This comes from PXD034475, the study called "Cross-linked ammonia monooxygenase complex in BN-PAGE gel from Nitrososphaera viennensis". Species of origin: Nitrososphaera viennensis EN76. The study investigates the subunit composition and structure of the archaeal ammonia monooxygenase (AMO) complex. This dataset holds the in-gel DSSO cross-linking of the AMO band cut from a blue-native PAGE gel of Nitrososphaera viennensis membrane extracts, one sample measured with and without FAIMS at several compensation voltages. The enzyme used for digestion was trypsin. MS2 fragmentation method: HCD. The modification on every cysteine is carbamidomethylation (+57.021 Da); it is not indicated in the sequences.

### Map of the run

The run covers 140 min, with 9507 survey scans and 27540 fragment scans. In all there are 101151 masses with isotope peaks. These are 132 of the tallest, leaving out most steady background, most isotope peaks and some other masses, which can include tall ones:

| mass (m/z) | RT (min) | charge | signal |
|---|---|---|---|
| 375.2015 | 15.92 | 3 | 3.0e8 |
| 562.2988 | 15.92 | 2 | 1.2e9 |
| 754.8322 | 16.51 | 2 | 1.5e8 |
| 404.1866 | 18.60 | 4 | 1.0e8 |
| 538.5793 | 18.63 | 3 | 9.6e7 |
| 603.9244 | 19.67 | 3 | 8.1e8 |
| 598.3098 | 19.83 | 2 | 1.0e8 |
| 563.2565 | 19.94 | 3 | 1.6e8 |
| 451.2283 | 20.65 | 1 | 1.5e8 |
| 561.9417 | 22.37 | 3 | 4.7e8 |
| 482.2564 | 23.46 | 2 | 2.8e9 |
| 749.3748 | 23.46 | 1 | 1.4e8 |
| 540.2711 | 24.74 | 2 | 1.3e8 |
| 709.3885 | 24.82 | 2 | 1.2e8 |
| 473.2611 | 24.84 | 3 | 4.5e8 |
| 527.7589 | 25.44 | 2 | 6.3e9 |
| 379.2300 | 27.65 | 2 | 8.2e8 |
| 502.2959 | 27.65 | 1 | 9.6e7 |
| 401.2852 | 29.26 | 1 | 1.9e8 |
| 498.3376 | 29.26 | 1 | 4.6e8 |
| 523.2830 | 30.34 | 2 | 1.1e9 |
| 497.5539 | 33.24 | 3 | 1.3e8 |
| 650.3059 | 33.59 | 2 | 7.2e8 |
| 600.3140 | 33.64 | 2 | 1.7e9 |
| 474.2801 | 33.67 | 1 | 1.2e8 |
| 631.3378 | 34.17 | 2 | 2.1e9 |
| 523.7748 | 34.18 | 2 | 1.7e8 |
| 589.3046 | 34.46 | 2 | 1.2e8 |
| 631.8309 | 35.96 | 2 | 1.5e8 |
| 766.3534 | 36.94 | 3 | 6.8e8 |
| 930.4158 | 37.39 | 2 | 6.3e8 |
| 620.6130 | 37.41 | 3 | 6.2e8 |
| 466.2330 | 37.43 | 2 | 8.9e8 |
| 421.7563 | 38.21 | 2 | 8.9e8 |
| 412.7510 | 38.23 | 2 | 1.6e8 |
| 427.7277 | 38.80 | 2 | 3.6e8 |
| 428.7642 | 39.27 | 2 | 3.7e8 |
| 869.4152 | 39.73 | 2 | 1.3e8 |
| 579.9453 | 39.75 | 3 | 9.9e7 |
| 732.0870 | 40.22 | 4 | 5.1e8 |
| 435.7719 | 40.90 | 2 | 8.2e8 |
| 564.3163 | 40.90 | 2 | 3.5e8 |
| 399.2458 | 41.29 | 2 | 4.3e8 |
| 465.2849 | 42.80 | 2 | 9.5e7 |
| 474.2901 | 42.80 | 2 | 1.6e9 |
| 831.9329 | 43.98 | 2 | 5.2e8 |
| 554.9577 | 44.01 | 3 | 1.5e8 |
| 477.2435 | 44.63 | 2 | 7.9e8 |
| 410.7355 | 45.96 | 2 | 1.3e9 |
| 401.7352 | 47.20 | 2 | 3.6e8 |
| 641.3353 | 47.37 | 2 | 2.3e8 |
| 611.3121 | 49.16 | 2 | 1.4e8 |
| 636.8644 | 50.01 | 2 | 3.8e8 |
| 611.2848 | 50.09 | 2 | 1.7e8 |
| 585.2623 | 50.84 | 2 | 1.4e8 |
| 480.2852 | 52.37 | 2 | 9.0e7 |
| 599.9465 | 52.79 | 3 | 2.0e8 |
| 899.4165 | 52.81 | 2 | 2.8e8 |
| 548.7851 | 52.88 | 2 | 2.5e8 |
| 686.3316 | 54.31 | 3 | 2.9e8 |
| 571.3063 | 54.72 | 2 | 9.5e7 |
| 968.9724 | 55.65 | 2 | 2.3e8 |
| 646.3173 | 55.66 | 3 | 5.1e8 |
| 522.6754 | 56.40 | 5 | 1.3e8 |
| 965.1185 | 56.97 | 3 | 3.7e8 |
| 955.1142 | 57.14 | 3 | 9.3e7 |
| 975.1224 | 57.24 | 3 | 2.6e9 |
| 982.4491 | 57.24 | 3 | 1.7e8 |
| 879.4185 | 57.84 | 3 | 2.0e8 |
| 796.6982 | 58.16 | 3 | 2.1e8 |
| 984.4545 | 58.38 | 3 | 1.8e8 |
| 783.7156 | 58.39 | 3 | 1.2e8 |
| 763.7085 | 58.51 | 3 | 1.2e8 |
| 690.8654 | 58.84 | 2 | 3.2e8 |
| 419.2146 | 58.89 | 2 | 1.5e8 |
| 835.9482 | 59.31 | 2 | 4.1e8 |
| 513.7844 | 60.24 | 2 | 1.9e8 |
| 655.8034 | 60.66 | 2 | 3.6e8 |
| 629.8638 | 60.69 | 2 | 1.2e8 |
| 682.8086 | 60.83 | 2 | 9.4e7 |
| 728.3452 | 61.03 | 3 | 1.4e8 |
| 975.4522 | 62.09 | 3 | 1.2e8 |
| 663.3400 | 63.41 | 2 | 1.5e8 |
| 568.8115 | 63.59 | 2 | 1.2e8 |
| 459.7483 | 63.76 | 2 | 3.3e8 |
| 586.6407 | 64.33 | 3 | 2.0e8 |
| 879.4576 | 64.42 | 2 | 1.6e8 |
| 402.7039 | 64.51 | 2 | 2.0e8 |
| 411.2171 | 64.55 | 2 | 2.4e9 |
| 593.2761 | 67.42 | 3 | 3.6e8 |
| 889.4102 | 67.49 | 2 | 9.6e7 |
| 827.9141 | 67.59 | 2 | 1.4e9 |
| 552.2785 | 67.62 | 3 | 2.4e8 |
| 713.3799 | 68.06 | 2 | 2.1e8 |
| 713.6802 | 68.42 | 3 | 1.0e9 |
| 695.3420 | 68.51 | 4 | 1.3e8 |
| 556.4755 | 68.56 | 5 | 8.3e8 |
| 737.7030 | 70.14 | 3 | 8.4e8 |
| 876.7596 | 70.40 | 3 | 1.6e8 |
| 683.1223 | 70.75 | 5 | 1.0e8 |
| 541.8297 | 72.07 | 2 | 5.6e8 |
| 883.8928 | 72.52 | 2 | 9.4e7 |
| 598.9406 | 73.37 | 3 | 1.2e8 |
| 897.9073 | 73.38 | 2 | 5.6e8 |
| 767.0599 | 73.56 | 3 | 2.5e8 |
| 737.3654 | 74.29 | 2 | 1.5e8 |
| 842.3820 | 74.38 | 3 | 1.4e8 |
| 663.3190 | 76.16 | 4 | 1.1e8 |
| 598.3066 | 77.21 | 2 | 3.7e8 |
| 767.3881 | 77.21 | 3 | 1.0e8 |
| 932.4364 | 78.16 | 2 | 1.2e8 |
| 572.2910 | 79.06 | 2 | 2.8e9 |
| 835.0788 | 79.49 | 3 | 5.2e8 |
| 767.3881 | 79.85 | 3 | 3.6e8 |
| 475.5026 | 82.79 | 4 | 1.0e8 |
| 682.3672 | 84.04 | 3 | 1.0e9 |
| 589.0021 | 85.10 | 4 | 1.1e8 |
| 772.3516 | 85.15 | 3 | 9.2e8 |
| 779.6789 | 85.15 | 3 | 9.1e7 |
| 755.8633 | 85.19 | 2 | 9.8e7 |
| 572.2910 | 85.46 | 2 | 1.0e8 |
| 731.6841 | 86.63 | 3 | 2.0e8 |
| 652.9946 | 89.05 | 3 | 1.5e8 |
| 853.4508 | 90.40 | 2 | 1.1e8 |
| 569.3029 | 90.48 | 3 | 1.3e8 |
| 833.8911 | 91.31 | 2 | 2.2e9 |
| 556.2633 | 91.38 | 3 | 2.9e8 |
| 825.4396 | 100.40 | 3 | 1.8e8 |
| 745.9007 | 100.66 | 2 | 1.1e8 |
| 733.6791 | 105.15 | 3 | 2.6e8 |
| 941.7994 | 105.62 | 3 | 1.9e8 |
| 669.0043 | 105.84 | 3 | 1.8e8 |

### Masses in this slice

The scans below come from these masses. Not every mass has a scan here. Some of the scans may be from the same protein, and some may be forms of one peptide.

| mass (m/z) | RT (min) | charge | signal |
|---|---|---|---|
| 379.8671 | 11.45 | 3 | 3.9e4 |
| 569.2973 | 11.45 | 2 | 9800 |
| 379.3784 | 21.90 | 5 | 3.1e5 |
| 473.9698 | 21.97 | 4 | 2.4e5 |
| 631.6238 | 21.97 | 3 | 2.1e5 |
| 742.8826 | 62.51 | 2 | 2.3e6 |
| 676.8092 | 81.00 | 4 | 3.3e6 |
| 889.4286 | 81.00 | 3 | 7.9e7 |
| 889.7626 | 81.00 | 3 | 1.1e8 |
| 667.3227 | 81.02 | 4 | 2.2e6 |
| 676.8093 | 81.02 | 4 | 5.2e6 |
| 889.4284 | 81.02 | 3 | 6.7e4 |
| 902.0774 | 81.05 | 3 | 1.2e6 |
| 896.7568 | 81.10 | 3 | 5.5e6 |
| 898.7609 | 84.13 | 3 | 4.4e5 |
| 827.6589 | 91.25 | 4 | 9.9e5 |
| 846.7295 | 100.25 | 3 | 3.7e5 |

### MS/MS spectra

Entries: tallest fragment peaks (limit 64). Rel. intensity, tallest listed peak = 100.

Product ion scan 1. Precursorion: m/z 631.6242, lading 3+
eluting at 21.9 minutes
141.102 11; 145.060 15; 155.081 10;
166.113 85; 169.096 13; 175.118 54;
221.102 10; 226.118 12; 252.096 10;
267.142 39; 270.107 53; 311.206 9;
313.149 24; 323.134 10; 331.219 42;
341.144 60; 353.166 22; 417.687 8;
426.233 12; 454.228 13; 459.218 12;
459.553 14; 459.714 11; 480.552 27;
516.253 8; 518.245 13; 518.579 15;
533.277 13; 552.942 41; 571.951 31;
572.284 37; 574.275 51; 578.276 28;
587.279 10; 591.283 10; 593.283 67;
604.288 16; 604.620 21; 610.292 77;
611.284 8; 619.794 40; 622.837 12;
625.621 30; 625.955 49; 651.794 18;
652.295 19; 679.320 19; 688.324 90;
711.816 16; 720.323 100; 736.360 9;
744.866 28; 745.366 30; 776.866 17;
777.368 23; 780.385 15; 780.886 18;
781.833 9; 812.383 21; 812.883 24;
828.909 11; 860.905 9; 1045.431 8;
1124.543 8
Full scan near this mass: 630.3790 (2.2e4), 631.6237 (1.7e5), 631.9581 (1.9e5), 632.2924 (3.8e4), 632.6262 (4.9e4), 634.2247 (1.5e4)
Proposed sequence: DGPAIHM[Oxidation]AHLEGDSDRR
Probability: 99%
Could also be: n/a
Source protein: Putative inosine-5'-monophosphate dehydrogenase (NVIE_023640, A0A060HJ75)
Peaks accounted for:
141.102 11 "internal PA-CO"; 145.060 15 "a2"; 155.081 10 "internal GP";
166.113 85 "y2²⁺"; 169.096 13 "internal PA"; 175.118 54 "y1";
221.102 10 "none"; 226.118 12 "internal GPA"; 252.096 10 "b3-H2O";
267.142 39 "y4²⁺"; 270.107 53 "b3"; 311.206 9 "none";
313.149 24 "a4"; 323.134 10 "b4-H2O"; 331.219 42 "y2";
341.144 60 "b4"; 353.166 22 "y6²⁺"; 417.687 8 "y7²⁺";
426.233 12 "a5"; 454.228 13 "b5"; 459.218 12 "none";
459.553 14 "none"; 459.714 11 "none"; 480.552 27 "none";
516.253 8 "y4-NH3"; 518.245 13 "none"; 518.579 15 "none";
533.277 13 "y4"; 552.942 41 "none"; 571.951 31 "none";
572.284 37 "none"; 574.275 51 "y15³⁺"; 578.276 28 "y10²⁺";
587.279 10 "none"; 591.283 10 "b6"; 593.283 67 "y16³⁺";
604.288 16 "none"; 604.620 21 "none"; 610.292 77 "precursor-CH4SO³⁺";
611.284 8 "none"; 619.794 40 "y11-CH4SO²⁺"; 622.837 12 "none";
625.621 30 "precursor-H2O³⁺"; 625.955 49 "precursor-NH3³⁺"; 651.794 18 "y11²⁺";
652.295 19 "y11²⁺ M+1"; 679.320 19 "none"; 688.324 90 "y12-CH4SO²⁺";
711.816 16 "y12-NH3²⁺"; 720.323 100 "y12²⁺"; 736.360 9 "none";
744.866 28 "y13-CH4SO²⁺"; 745.366 30 "y13-CH4SO²⁺ M+1"; 776.866 17 "y13²⁺";
777.368 23 "y13²⁺ M+1"; 780.385 15 "y14-CH4SO²⁺"; 780.886 18 "y14-CH4SO²⁺ M+1";
781.833 9 "b15²⁺"; 812.383 21 "y14²⁺"; 812.883 24 "y14²⁺ M+1";
828.909 11 "y15-CH4SO²⁺"; 860.905 9 "y15²⁺"; 1045.431 8 "none";
1124.543 8 "b11-CH4SO"

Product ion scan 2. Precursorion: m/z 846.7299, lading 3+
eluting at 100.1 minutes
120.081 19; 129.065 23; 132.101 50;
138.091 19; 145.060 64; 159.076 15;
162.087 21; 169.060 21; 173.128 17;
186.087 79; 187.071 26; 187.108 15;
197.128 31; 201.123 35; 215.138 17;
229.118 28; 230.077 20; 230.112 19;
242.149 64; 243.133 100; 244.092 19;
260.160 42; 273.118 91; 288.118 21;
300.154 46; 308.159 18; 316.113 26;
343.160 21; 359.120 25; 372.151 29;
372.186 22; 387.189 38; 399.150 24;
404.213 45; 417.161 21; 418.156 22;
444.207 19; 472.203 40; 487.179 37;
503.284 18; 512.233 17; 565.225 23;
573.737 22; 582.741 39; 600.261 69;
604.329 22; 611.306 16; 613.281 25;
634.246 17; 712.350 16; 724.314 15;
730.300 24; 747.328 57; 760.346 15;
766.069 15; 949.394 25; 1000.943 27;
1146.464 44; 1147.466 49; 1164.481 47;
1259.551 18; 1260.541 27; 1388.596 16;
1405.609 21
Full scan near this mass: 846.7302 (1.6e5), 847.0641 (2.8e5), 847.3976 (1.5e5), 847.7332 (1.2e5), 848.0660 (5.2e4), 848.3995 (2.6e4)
Proposed sequence: IDNEQFSDNTLQTGEELTVSGQL
Probability: 99%
Could also be: n/a
Source protein: Ammonia monooxygenase subunit B (amoB, A0A060HVN7)
Peaks accounted for:
120.081 19 "immonium F"; 129.065 23 "none"; 132.101 50 "y1";
138.091 19 "none"; 145.060 64 "internal SG"; 159.076 15 "internal TG";
162.087 21 "none"; 169.060 21 "internal GE-H2O"; 173.128 17 "none";
186.087 79 "internal GQ"; 187.071 26 "internal GE"; 187.108 15 "internal VS";
197.128 31 "internal TL-H2O"; 201.123 35 "a2"; 215.138 17 "internal TL";
229.118 28 "b2"; 230.077 20 "internal DN"; 230.112 19 "internal QT";
242.149 64 "y2-H2O"; 243.133 100 "y2-NH3"; 244.092 19 "internal NE";
260.160 42 "y2"; 273.118 91 "internal SGQ"; 288.118 21 "internal TGE";
300.154 46 "y3-NH3"; 308.159 18 "none"; 316.113 26 "internal GEE";
343.160 21 "b3"; 359.120 25 "internal DNE"; 372.151 29 "internal NEQ";
372.186 22 "internal VSGQ"; 387.189 38 "y4-NH3"; 399.150 24 "none";
404.213 45 "y4"; 417.161 21 "internal TGEE"; 418.156 22 "internal SDNT";
444.207 19 "a4"; 472.203 40 "b4"; 487.179 37 "internal DNEQ";
503.284 18 "y5"; 512.233 17 "none"; 565.225 23 "none";
573.737 22 "none"; 582.741 39 "none"; 600.261 69 "b5";
604.329 22 "y6"; 611.306 16 "none"; 613.281 25 "none";
634.246 17 "none"; 712.350 16 "none"; 724.314 15 "none";
730.300 24 "b6-NH3"; 747.328 57 "b6"; 760.346 15 "none";
766.069 15 "none"; 949.394 25 "b8"; 1000.943 27 "none";
1146.464 44 "b10-H2O"; 1147.466 49 "b10-NH3"; 1164.481 47 "b10";
1259.551 18 "b11-H2O"; 1260.541 27 "b11-NH3"; 1388.596 16 "b12-NH3";
1405.609 21 "b12"

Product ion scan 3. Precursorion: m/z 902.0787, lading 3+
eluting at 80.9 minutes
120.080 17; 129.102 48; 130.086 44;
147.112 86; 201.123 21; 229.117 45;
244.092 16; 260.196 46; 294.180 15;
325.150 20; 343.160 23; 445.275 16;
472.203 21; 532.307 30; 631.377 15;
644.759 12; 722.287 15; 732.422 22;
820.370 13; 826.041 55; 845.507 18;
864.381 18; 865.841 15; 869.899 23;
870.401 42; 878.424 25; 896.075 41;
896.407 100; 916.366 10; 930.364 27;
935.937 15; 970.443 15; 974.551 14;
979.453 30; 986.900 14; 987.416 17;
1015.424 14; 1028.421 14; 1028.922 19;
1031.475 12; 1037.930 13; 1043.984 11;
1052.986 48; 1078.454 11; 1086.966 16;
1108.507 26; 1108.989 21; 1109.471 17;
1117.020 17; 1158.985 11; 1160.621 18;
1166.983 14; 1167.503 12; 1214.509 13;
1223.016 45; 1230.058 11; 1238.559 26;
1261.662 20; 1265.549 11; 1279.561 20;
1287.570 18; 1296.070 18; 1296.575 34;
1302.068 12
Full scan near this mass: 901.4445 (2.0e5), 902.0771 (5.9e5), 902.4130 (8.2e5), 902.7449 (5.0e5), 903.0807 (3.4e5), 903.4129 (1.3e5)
Relative to scan 2, the neutral mass is about 166.05 Da heavier. Recurring here: scan 2's b2, b3 and b4.
Proposed sequence: IDNEQFSDNTLQTGEELTVSGQLK, carrying a potassium ion in place of a proton (+37.956 Da) at an undetermined site
Probability: 90%
Could also be: n/a
Source protein: Ammonia monooxygenase subunit B (amoB, A0A060HVN7)
Peaks accounted for:
120.080 17 "immonium F"; 129.102 48 "y1-H2O"; 130.086 44 "y1-NH3";
147.112 86 "y1"; 201.123 21 "a2"; 229.117 45 "b2";
244.092 16 "internal NE"; 260.196 46 "y2"; 294.180 15 "none";
325.150 20 "b3-H2O"; 343.160 23 "b3"; 445.275 16 "y4";
472.203 21 "b4"; 532.307 30 "y5"; 631.377 15 "y6";
644.759 12 "none"; 722.287 15 "none"; 732.422 22 "y7";
820.370 13 "none"; 826.041 55 "y22³⁺"; 845.507 18 "y8";
864.381 18 "y23³⁺"; 865.841 15 "none"; 869.899 23 "none";
870.401 42 "none"; 878.424 25 "none"; 896.075 41 "precursor-H2O³⁺";
896.407 100 "precursor-NH3³⁺"; 916.366 10 "none"; 930.364 27 "none";
935.937 15 "y17²⁺"; 970.443 15 "y18-H2O²⁺"; 974.551 14 "y9";
979.453 30 "y18²⁺"; 986.900 14 "none"; 987.416 17 "none";
1015.424 14 "none"; 1028.421 14 "none"; 1028.922 19 "none";
1031.475 12 "none"; 1037.930 13 "none"; 1043.984 11 "y19-H2O²⁺";
1052.986 48 "y19²⁺"; 1078.454 11 "none"; 1086.966 16 "none";
1108.507 26 "y20-NH3²⁺"; 1108.989 21 "none"; 1109.471 17 "none";
1117.020 17 "y20²⁺"; 1158.985 11 "none"; 1160.621 18 "y11";
1166.983 14 "none"; 1167.503 12 "none"; 1214.509 13 "none";
1223.016 45 "none"; 1230.058 11 "y22-NH3²⁺"; 1238.559 26 "y22²⁺";
1261.662 20 "y12"; 1265.549 11 "none"; 1279.561 20 "none";
1287.570 18 "y23-NH3²⁺"; 1296.070 18 "y23²⁺"; 1296.575 34 "y23²⁺ M+1";
1302.068 12 "none"

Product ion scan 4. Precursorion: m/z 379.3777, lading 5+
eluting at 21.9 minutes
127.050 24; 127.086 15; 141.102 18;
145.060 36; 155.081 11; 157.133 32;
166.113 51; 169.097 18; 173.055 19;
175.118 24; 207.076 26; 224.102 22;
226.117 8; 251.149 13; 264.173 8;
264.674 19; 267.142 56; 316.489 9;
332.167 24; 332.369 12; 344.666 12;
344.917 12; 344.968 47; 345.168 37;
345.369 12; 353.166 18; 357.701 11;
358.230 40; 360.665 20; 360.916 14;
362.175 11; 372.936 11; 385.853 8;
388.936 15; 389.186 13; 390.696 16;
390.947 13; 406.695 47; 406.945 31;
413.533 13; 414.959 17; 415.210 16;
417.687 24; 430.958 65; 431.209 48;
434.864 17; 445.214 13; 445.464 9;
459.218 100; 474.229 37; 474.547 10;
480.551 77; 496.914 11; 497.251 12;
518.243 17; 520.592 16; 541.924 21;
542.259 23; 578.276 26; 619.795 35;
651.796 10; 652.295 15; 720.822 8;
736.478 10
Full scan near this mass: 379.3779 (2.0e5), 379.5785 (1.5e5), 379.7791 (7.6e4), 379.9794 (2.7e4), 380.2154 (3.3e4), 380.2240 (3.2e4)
The same neutral mass as scan 1, in a different charge state and at about the same time. The peaks in common include that scan's y1, y2²⁺, y4²⁺, y6²⁺, y7²⁺, y10²⁺ and y11²⁺.
Proposed sequence: DGPAIHM[Oxidation]AHLEGDSDRR
Probability: 99%
Could also be: n/a
Source protein: Putative inosine-5'-monophosphate dehydrogenase (NVIE_023640, A0A060HJ75)
Peaks accounted for:
127.050 24 "none"; 127.086 15 "none"; 141.102 18 "none";
145.060 36 "a2"; 155.081 11 "none"; 157.133 32 "none";
166.113 51 "y2²⁺"; 169.097 18 "none"; 173.055 19 "b2";
175.118 24 "y1"; 207.076 26 "none"; 224.102 22 "none";
226.117 8 "internal GPA"; 251.149 13 "none"; 264.173 8 "none";
264.674 19 "none"; 267.142 56 "y4²⁺"; 316.489 9 "y8³⁺";
332.167 24 "none"; 332.369 12 "none"; 344.666 12 "none";
344.917 12 "none"; 344.968 47 "y15⁵⁺"; 345.168 37 "y15⁵⁺ M+1";
345.369 12 "y15⁵⁺ M+2"; 353.166 18 "y6²⁺"; 357.701 11 "none";
358.230 40 "none"; 360.665 20 "none"; 360.916 14 "none";
362.175 11 "y9³⁺"; 372.936 11 "none"; 385.853 8 "y10³⁺";
388.936 15 "none"; 389.186 13 "none"; 390.696 16 "none";
390.947 13 "none"; 406.695 47 "none"; 406.945 31 "none";
413.533 13 "none"; 414.959 17 "none"; 415.210 16 "none";
417.687 24 "y7²⁺"; 430.958 65 "none"; 431.209 48 "none";
434.864 17 "y11³⁺"; 445.214 13 "none"; 445.464 9 "none";
459.218 100 "none"; 474.229 37 "y8²⁺"; 474.547 10 "none";
480.551 77 "y12³⁺"; 496.914 11 "none"; 497.251 12 "none";
518.243 17 "y13³⁺"; 520.592 16 "none"; 541.924 21 "y14³⁺";
542.259 23 "y14³⁺ M+1"; 578.276 26 "y10²⁺"; 619.795 35 "y11-CH4SO²⁺";
651.796 10 "y11²⁺"; 652.295 15 "y11²⁺ M+1"; 720.822 8 "none";
736.478 10 "none"

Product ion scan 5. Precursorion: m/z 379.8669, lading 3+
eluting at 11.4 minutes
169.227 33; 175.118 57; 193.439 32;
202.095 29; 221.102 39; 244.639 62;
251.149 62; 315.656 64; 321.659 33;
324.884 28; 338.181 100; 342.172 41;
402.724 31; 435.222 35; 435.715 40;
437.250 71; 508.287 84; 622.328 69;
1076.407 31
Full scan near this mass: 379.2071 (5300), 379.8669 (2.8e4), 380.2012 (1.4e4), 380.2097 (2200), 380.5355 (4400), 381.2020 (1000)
Proposed sequence: LHQHNAVYR
Probability: 99%
Could also be: n/a
Source protein: Putative CRISPR-associated protein Cas5 (cas5-2, A0A060HNY8)
Peaks accounted for:
169.227 33 "none"; 175.118 57 "y1"; 193.439 32 "none";
202.095 29 "none"; 221.102 39 "none"; 244.639 62 "none";
251.149 62 "b2"; 315.656 64 "b5²⁺"; 321.659 33 "none";
324.884 28 "none"; 338.181 100 "y2"; 342.172 41 "b6-H2O²⁺";
402.724 31 "none"; 435.222 35 "none"; 435.715 40 "y7-NH3²⁺";
437.250 71 "y3"; 508.287 84 "y4"; 622.328 69 "y5";
1076.407 31 "none"

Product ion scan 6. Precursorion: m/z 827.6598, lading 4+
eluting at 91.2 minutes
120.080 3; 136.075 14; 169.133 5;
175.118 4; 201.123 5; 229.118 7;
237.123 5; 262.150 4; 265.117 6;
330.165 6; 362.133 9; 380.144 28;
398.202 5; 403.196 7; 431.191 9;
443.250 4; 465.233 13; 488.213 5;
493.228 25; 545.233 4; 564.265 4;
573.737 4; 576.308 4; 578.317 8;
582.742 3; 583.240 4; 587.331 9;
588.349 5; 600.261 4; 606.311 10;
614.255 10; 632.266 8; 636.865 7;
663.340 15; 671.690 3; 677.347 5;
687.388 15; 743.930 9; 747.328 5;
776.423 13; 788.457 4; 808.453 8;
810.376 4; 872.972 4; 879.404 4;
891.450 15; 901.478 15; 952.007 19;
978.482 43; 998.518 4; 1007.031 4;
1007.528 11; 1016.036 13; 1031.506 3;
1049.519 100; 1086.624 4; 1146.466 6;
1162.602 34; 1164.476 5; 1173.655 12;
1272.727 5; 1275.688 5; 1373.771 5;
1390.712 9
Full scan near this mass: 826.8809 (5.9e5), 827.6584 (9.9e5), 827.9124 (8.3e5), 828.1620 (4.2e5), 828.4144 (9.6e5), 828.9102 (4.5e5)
Proposed sequence: no peptide assigned

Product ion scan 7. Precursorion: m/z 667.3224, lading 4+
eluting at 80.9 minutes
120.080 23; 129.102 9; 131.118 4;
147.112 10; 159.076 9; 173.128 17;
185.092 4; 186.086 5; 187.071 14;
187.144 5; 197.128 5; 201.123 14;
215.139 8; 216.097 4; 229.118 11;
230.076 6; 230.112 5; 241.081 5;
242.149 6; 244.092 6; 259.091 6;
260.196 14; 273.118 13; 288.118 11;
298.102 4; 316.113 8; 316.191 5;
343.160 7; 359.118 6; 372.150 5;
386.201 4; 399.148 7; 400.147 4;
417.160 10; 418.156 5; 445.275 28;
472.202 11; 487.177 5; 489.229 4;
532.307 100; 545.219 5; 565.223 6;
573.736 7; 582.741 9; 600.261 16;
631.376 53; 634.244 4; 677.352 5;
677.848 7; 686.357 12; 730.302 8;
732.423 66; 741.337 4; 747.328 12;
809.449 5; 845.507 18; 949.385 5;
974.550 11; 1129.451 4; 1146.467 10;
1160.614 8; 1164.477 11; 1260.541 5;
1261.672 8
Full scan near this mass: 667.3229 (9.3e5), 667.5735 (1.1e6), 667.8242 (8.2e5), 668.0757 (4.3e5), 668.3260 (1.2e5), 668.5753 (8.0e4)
Relative to scan 3, this peptide measures about 37.95 Da lighter. Recurring here: that scan's y2, y4, y5, y6, y7, y8, y9 and y11.
Proposed sequence: IDNEQFSDNTLQTGEELTVSGQLK
Probability: 99%
Could also be: n/a
Source protein: Ammonia monooxygenase subunit B (amoB, A0A060HVN7)
Peaks accounted for:
120.080 23 "immonium F"; 129.102 9 "y1-H2O"; 131.118 4 "none";
147.112 10 "y1"; 159.076 9 "internal TG"; 173.128 17 "none";
185.092 4 "none"; 186.086 5 "internal GQ"; 187.071 14 "internal GE";
187.144 5 "internal TL-CO"; 197.128 5 "internal TL-H2O"; 201.123 14 "a2";
215.139 8 "internal TL"; 216.097 4 "internal NT"; 229.118 11 "b2";
230.076 6 "internal DN"; 230.112 5 "internal QT"; 241.081 5 "internal EE-H2O";
242.149 6 "internal LQ"; 244.092 6 "internal NE"; 259.091 6 "internal EE";
260.196 14 "y2"; 273.118 13 "internal SGQ"; 288.118 11 "internal TGE";
298.102 4 "internal GEE-H2O"; 316.113 8 "internal GEE"; 316.191 5 "y6²⁺";
343.160 7 "b3"; 359.118 6 "internal DNE"; 372.150 5 "internal NEQ";
386.201 4 "internal SGQL"; 399.148 7 "none"; 400.147 4 "none";
417.160 10 "internal TGEE"; 418.156 5 "internal SDNT"; 445.275 28 "y4";
472.202 11 "b4"; 487.177 5 "internal DNEQ"; 489.229 4 "none";
532.307 100 "y5"; 545.219 5 "none"; 565.223 6 "none";
573.736 7 "none"; 582.741 9 "none"; 600.261 16 "b5";
631.376 53 "y6"; 634.244 4 "none"; 677.352 5 "none";
677.848 7 "none"; 686.357 12 "y13-H2O²⁺"; 730.302 8 "b6-NH3";
732.423 66 "y7"; 741.337 4 "none"; 747.328 12 "b6";
809.449 5 "none"; 845.507 18 "y8"; 949.385 5 "b8";
974.550 11 "y9"; 1129.451 4 "none"; 1146.467 10 "b10-H2O";
1160.614 8 "y11"; 1164.477 11 "b10"; 1260.541 5 "b11-NH3";
1261.672 8 "none"

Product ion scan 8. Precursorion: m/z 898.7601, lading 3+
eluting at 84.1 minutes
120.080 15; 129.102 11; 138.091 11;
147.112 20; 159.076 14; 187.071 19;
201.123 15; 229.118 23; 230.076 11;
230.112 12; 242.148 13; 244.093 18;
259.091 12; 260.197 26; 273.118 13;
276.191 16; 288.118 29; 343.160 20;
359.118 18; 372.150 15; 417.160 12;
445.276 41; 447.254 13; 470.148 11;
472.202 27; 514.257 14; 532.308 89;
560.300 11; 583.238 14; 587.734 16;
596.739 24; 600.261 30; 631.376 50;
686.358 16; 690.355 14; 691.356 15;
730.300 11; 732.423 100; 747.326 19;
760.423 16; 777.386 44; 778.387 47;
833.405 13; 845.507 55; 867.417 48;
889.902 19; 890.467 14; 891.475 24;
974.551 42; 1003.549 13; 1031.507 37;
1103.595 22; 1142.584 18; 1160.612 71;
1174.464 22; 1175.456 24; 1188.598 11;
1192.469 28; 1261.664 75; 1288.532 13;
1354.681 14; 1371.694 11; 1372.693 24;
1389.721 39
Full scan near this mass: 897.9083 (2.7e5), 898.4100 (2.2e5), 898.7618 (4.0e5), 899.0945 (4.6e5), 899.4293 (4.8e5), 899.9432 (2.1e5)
Relative to scan 7, the neutral mass is about 28.00 Da heavier. Shared peaks include that scan's y2, y4, y5, y6, y7, y8, y9 and y11. Shifted by that mass: that scan's b10 to 1192.47.
Proposed sequence: IDNEQFS[Formyl]DNTLQTGEELTVSGQLK
Probability: 55%
Could also be: IDNEQFSDNT[Formyl]LQTGEELTVSGQLK (30%)
Source protein: Ammonia monooxygenase subunit B (amoB, A0A060HVN7)
Peaks accounted for, assuming the first:
120.080 15 "immonium F"; 129.102 11 "y1-H2O"; 138.091 11 "none";
147.112 20 "y1"; 159.076 14 "internal TG"; 187.071 19 "internal GE";
201.123 15 "a2"; 229.118 23 "b2"; 230.076 11 "internal DN";
230.112 12 "internal QT"; 242.148 13 "internal LQ"; 244.093 18 "internal NE";
259.091 12 "internal EE"; 260.197 26 "y2"; 273.118 13 "internal SGQ";
276.191 16 "none"; 288.118 29 "internal TGE"; 343.160 20 "b3";
359.118 18 "internal DNE"; 372.150 15 "internal NEQ"; 417.160 12 "internal TGEE";
445.276 41 "y4"; 447.254 13 "none"; 470.148 11 "none";
472.202 27 "b4"; 514.257 14 "none"; 532.308 89 "y5";
560.300 11 "none"; 583.238 14 "b5-NH3"; 587.734 16 "none";
596.739 24 "none"; 600.261 30 "b5"; 631.376 50 "y6";
686.358 16 "y13-H2O²⁺"; 690.355 14 "none"; 691.356 15 "none";
730.300 11 "b6-NH3"; 732.423 100 "y7"; 747.326 19 "b6";
760.423 16 "none"; 777.386 44 "none"; 778.387 47 "none";
833.405 13 "none"; 845.507 55 "y8"; 867.417 48 "none";
889.902 19 "none"; 890.467 14 "none"; 891.475 24 "none";
974.551 42 "y9"; 1003.549 13 "none"; 1031.507 37 "none";
1103.595 22 "y10"; 1142.584 18 "none"; 1160.612 71 "y11";
1174.464 22 "b10-H2O"; 1175.456 24 "b10-NH3"; 1188.598 11 "none";
1192.469 28 "b10"; 1261.664 75 "y12"; 1288.532 13 "b11-NH3";
1354.681 14 "none"; 1371.694 11 "none"; 1372.693 24 "y13-NH3";
1389.721 39 "y13"

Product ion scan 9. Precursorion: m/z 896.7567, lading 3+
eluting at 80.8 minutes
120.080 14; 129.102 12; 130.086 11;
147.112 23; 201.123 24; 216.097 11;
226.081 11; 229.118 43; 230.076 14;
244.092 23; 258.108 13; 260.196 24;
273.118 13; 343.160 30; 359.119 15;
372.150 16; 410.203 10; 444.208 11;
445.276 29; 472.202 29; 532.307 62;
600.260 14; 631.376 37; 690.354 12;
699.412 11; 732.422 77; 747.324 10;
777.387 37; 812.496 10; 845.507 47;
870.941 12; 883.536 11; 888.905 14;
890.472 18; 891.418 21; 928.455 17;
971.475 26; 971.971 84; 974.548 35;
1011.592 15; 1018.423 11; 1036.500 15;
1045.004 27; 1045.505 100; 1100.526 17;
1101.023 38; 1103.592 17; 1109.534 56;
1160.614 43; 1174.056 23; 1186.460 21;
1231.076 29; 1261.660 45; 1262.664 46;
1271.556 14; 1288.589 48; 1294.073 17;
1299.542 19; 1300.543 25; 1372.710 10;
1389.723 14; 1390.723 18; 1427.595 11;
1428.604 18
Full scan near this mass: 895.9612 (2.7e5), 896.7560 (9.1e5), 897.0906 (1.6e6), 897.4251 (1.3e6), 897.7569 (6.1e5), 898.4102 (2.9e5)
Compared with scan 7, this peptide measures about 21.99 Da heavier. Shared peaks include that scan's y2, y4, y5, y6, y7, y8, y9 and y11. Moved by the same mass: scan 7's b10 to 1186.46.
Proposed sequence: IDNEQFSDNTLQTGEELTVSGQLK + a sodium ion in place of a proton (+21.982 Da) (site open)
Probability: 90%
Could also be: n/a
Source protein: Ammonia monooxygenase subunit B (amoB, A0A060HVN7)
Peaks accounted for:
120.080 14 "immonium F"; 129.102 12 "y1-H2O"; 130.086 11 "y1-NH3";
147.112 23 "y1"; 201.123 24 "a2"; 216.097 11 "internal NT";
226.081 11 "internal NE-H2O"; 229.118 43 "b2"; 230.076 14 "internal DN";
244.092 23 "internal NE"; 258.108 13 "internal EQ"; 260.196 24 "y2";
273.118 13 "internal SGQ"; 343.160 30 "b3"; 359.119 15 "internal DNE";
372.150 16 "internal NEQ"; 410.203 10 "none"; 444.208 11 "a4";
445.276 29 "y4"; 472.202 29 "b4"; 532.307 62 "y5";
600.260 14 "b5"; 631.376 37 "y6"; 690.354 12 "none";
699.412 11 "none"; 732.422 77 "y7"; 747.324 10 "b6";
777.387 37 "none"; 812.496 10 "none"; 845.507 47 "y8";
870.941 12 "none"; 883.536 11 "none"; 888.905 14 "none";
890.472 18 "none"; 891.418 21 "none"; 928.455 17 "none";
971.475 26 "y18²⁺"; 971.971 84 "none"; 974.548 35 "y9";
1011.592 15 "none"; 1018.423 11 "none"; 1036.500 15 "y19-NH3²⁺";
1045.004 27 "y19²⁺"; 1045.505 100 "none"; 1100.526 17 "y20-NH3²⁺";
1101.023 38 "y20-NH3²⁺ M+1"; 1103.592 17 "y10"; 1109.534 56 "none";
1160.614 43 "y11"; 1174.056 23 "none"; 1186.460 21 "b10";
1231.076 29 "none"; 1261.660 45 "y12"; 1262.664 46 "y12 M+1";
1271.556 14 "a11"; 1288.589 48 "none"; 1294.073 17 "none";
1299.542 19 "b11"; 1300.543 25 "b11 M+1"; 1372.710 10 "none";
1389.723 14 "y13"; 1390.723 18 "y13 M+1"; 1427.595 11 "b12";
1428.604 18 "b12 M+1"

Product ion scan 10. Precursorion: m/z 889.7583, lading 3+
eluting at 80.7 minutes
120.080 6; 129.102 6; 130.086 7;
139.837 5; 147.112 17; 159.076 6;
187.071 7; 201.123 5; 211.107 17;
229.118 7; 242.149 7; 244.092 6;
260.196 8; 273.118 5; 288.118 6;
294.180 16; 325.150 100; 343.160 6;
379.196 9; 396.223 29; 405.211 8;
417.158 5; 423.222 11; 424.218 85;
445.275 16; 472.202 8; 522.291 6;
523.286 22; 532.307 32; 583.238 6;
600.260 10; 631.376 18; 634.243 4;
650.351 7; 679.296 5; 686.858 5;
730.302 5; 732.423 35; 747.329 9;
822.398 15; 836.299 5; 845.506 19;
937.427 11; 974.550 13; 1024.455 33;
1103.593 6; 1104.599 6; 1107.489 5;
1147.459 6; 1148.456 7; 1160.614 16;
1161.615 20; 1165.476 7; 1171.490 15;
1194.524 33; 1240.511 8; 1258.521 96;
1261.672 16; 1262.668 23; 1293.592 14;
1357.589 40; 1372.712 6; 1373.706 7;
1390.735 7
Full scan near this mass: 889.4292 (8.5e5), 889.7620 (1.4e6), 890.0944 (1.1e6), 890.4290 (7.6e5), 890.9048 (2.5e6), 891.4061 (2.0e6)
Compared with scan 7, this peptide measures about 0.99 Da heavier. Shared peaks include scan 7's y2, y4, y5, y6, y7, y8, y9 and y11.
Proposed sequence: IDNEQFSDN[Deamidated]TLQTGEELTVSGQLK
Probability: 80%
Could also be: IDNEQFSDNTLQTGEELTVSGQLK at M+1 (5%)
Source protein: Ammonia monooxygenase subunit B (amoB, A0A060HVN7)
Peaks accounted for, assuming the first:
120.080 6 "immonium F"; 129.102 6 "y1-H2O"; 130.086 7 "y1-NH3";
139.837 5 "none"; 147.112 17 "y1"; 159.076 6 "internal TG";
187.071 7 "internal GE"; 201.123 5 "a2"; 211.107 17 "b2-H2O";
229.118 7 "b2"; 242.149 7 "internal LQ"; 244.092 6 "internal NE";
260.196 8 "y2"; 273.118 5 "internal SGQ"; 288.118 6 "internal TGE";
294.180 16 "none"; 325.150 100 "b3-H2O"; 343.160 6 "b3";
379.196 9 "none"; 396.223 29 "none"; 405.211 8 "none";
417.158 5 "internal TGEE"; 423.222 11 "none"; 424.218 85 "none";
445.275 16 "y4"; 472.202 8 "b4"; 522.291 6 "none";
523.286 22 "none"; 532.307 32 "y5"; 583.238 6 "b5-NH3";
600.260 10 "b5"; 631.376 18 "y6"; 634.243 4 "none";
650.351 7 "none"; 679.296 5 "none"; 686.858 5 "none";
730.302 5 "b6-NH3"; 732.423 35 "y7"; 747.329 9 "b6";
822.398 15 "none"; 836.299 5 "none"; 845.506 19 "y8";
937.427 11 "none"; 974.550 13 "y9"; 1024.455 33 "none";
1103.593 6 "y10"; 1104.599 6 "y10 M+1"; 1107.489 5 "none";
1147.459 6 "b10-H2O"; 1148.456 7 "b10-H2O M+1"; 1160.614 16 "y11";
1161.615 20 "y11 M+1"; 1165.476 7 "none"; 1171.490 15 "none";
1194.524 33 "none"; 1240.511 8 "none"; 1258.521 96 "none";
1261.672 16 "none"; 1262.668 23 "none"; 1293.592 14 "none";
1357.589 40 "none"; 1372.712 6 "none"; 1373.706 7 "none";
1390.735 7 "none"

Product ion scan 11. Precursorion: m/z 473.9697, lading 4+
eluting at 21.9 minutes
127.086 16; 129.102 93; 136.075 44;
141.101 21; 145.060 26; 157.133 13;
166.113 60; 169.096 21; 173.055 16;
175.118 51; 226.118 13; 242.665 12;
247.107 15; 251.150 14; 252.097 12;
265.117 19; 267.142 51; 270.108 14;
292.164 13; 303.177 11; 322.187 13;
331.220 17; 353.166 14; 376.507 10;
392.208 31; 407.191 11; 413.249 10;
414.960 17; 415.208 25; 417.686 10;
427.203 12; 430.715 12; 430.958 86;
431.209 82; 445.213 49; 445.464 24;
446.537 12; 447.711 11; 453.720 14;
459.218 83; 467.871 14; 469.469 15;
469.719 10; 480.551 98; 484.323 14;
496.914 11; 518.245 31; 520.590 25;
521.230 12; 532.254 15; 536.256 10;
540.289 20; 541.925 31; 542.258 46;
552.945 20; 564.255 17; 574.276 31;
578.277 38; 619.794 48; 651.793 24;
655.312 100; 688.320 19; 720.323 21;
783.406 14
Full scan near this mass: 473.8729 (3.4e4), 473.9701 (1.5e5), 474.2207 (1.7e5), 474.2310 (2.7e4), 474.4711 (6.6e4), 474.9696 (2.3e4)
The same neutral mass as scan 1, in a different charge state and at about the same time. Recurring here: that scan's y2²⁺, y4²⁺, y6²⁺, y7²⁺, y10²⁺, y11²⁺, y12²⁺ and y15³⁺.
Proposed sequence: DGPAIHM[Oxidation]AHLEGDSDRR
Probability: 99%
Could also be: n/a
Source protein: Putative inosine-5'-monophosphate dehydrogenase (NVIE_023640, A0A060HJ75)
Peaks accounted for:
127.086 16 "none"; 129.102 93 "none"; 136.075 44 "none";
141.101 21 "none"; 145.060 26 "a2"; 157.133 13 "none";
166.113 60 "y2²⁺"; 169.096 21 "none"; 173.055 16 "b2";
175.118 51 "y1"; 226.118 13 "internal GPA"; 242.665 12 "none";
247.107 15 "none"; 251.150 14 "none"; 252.097 12 "b3-H2O";
265.117 19 "none"; 267.142 51 "y4²⁺"; 270.108 14 "b3";
292.164 13 "none"; 303.177 11 "none"; 322.187 13 "internal AIH";
331.220 17 "y2"; 353.166 14 "y6²⁺"; 376.507 10 "none";
392.208 31 "none"; 407.191 11 "none"; 413.249 10 "none";
414.960 17 "none"; 415.208 25 "none"; 417.686 10 "y7²⁺";
427.203 12 "none"; 430.715 12 "none"; 430.958 86 "y15⁴⁺";
431.209 82 "y15⁴⁺ M+1"; 445.213 49 "y16⁴⁺"; 445.464 24 "y16⁴⁺ M+1";
446.537 12 "none"; 447.711 11 "none"; 453.720 14 "none";
459.218 83 "none"; 467.871 14 "none"; 469.469 15 "precursor-H2O⁴⁺";
469.719 10 "precursor-H2O⁴⁺ M+1"; 480.551 98 "y12³⁺"; 484.323 14 "none";
496.914 11 "none"; 518.245 31 "y13³⁺"; 520.590 25 "none";
521.230 12 "none"; 532.254 15 "none"; 536.256 10 "none";
540.289 20 "none"; 541.925 31 "y14³⁺"; 542.258 46 "y14³⁺ M+1";
552.945 20 "none"; 564.255 17 "none"; 574.276 31 "y15³⁺";
578.277 38 "y10²⁺"; 619.794 48 "y11-CH4SO²⁺"; 651.793 24 "y11²⁺";
655.312 100 "none"; 688.320 19 "y12-CH4SO²⁺"; 720.323 21 "y12²⁺";
783.406 14 "none"

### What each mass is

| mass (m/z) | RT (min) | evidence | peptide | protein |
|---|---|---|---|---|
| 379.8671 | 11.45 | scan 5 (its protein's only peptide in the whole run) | LHQHNAVYR | cas5-2 (rests on one peptide) |
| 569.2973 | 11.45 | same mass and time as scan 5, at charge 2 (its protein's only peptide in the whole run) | LHQHNAVYR | cas5-2 (rests on one peptide) |
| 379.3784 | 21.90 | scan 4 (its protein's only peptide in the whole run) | DGPAIHM[Oxidation]AHLEGDSDRR | Putative inosine-5'-monophosphate dehydrogenase (A0A060HJ75) (rests on one peptide) |
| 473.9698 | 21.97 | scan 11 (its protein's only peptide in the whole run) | DGPAIHM[Oxidation]AHLEGDSDRR | Putative inosine-5'-monophosphate dehydrogenase (A0A060HJ75) (rests on one peptide) |
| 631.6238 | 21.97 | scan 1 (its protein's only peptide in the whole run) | DGPAIHM[Oxidation]AHLEGDSDRR | Putative inosine-5'-monophosphate dehydrogenase (A0A060HJ75) (rests on one peptide) |
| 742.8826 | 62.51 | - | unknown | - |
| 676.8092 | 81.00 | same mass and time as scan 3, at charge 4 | IDNEQFSDNTLQTGEELTVSGQLK plus a potassium ion in place of a proton (+37.956 Da), site not determined | amoB |
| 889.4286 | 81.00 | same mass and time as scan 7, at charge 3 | IDNEQFSDNTLQTGEELTVSGQLK | amoB |
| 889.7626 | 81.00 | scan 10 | IDNEQFSDN[Deamidated]TLQTGEELTVSGQLK (uncertain) | amoB |
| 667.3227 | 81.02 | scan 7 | IDNEQFSDNTLQTGEELTVSGQLK | amoB |
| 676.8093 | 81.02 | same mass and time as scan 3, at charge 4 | IDNEQFSDNTLQTGEELTVSGQLK with a potassium ion in place of a proton (+37.956 Da); the site is not settled | amoB |
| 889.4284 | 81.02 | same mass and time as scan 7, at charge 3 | IDNEQFSDNTLQTGEELTVSGQLK | amoB |
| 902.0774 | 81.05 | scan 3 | IDNEQFSDNTLQTGEELTVSGQLK with a potassium ion in place of a proton (+37.956 Da); the site is not settled | amoB |
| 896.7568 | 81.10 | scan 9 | IDNEQFSDNTLQTGEELTVSGQLK with a sodium ion in place of a proton (+21.982 Da); the site is not settled | amoB |
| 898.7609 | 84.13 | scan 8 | IDNEQFS[Formyl]DNTLQTGEELTVSGQLK (site uncertain) | amoB |
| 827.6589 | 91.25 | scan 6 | unknown | - |
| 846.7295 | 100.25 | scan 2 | IDNEQFSDNTLQTGEELTVSGQL | amoB |

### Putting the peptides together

- Scans 2, 3, 7, 8, 9 and 10: 2 peptides of Ammonia monooxygenase subunit B (amoB, A0A060HVN7). These scans cover residues 44-67 of its 185 residues.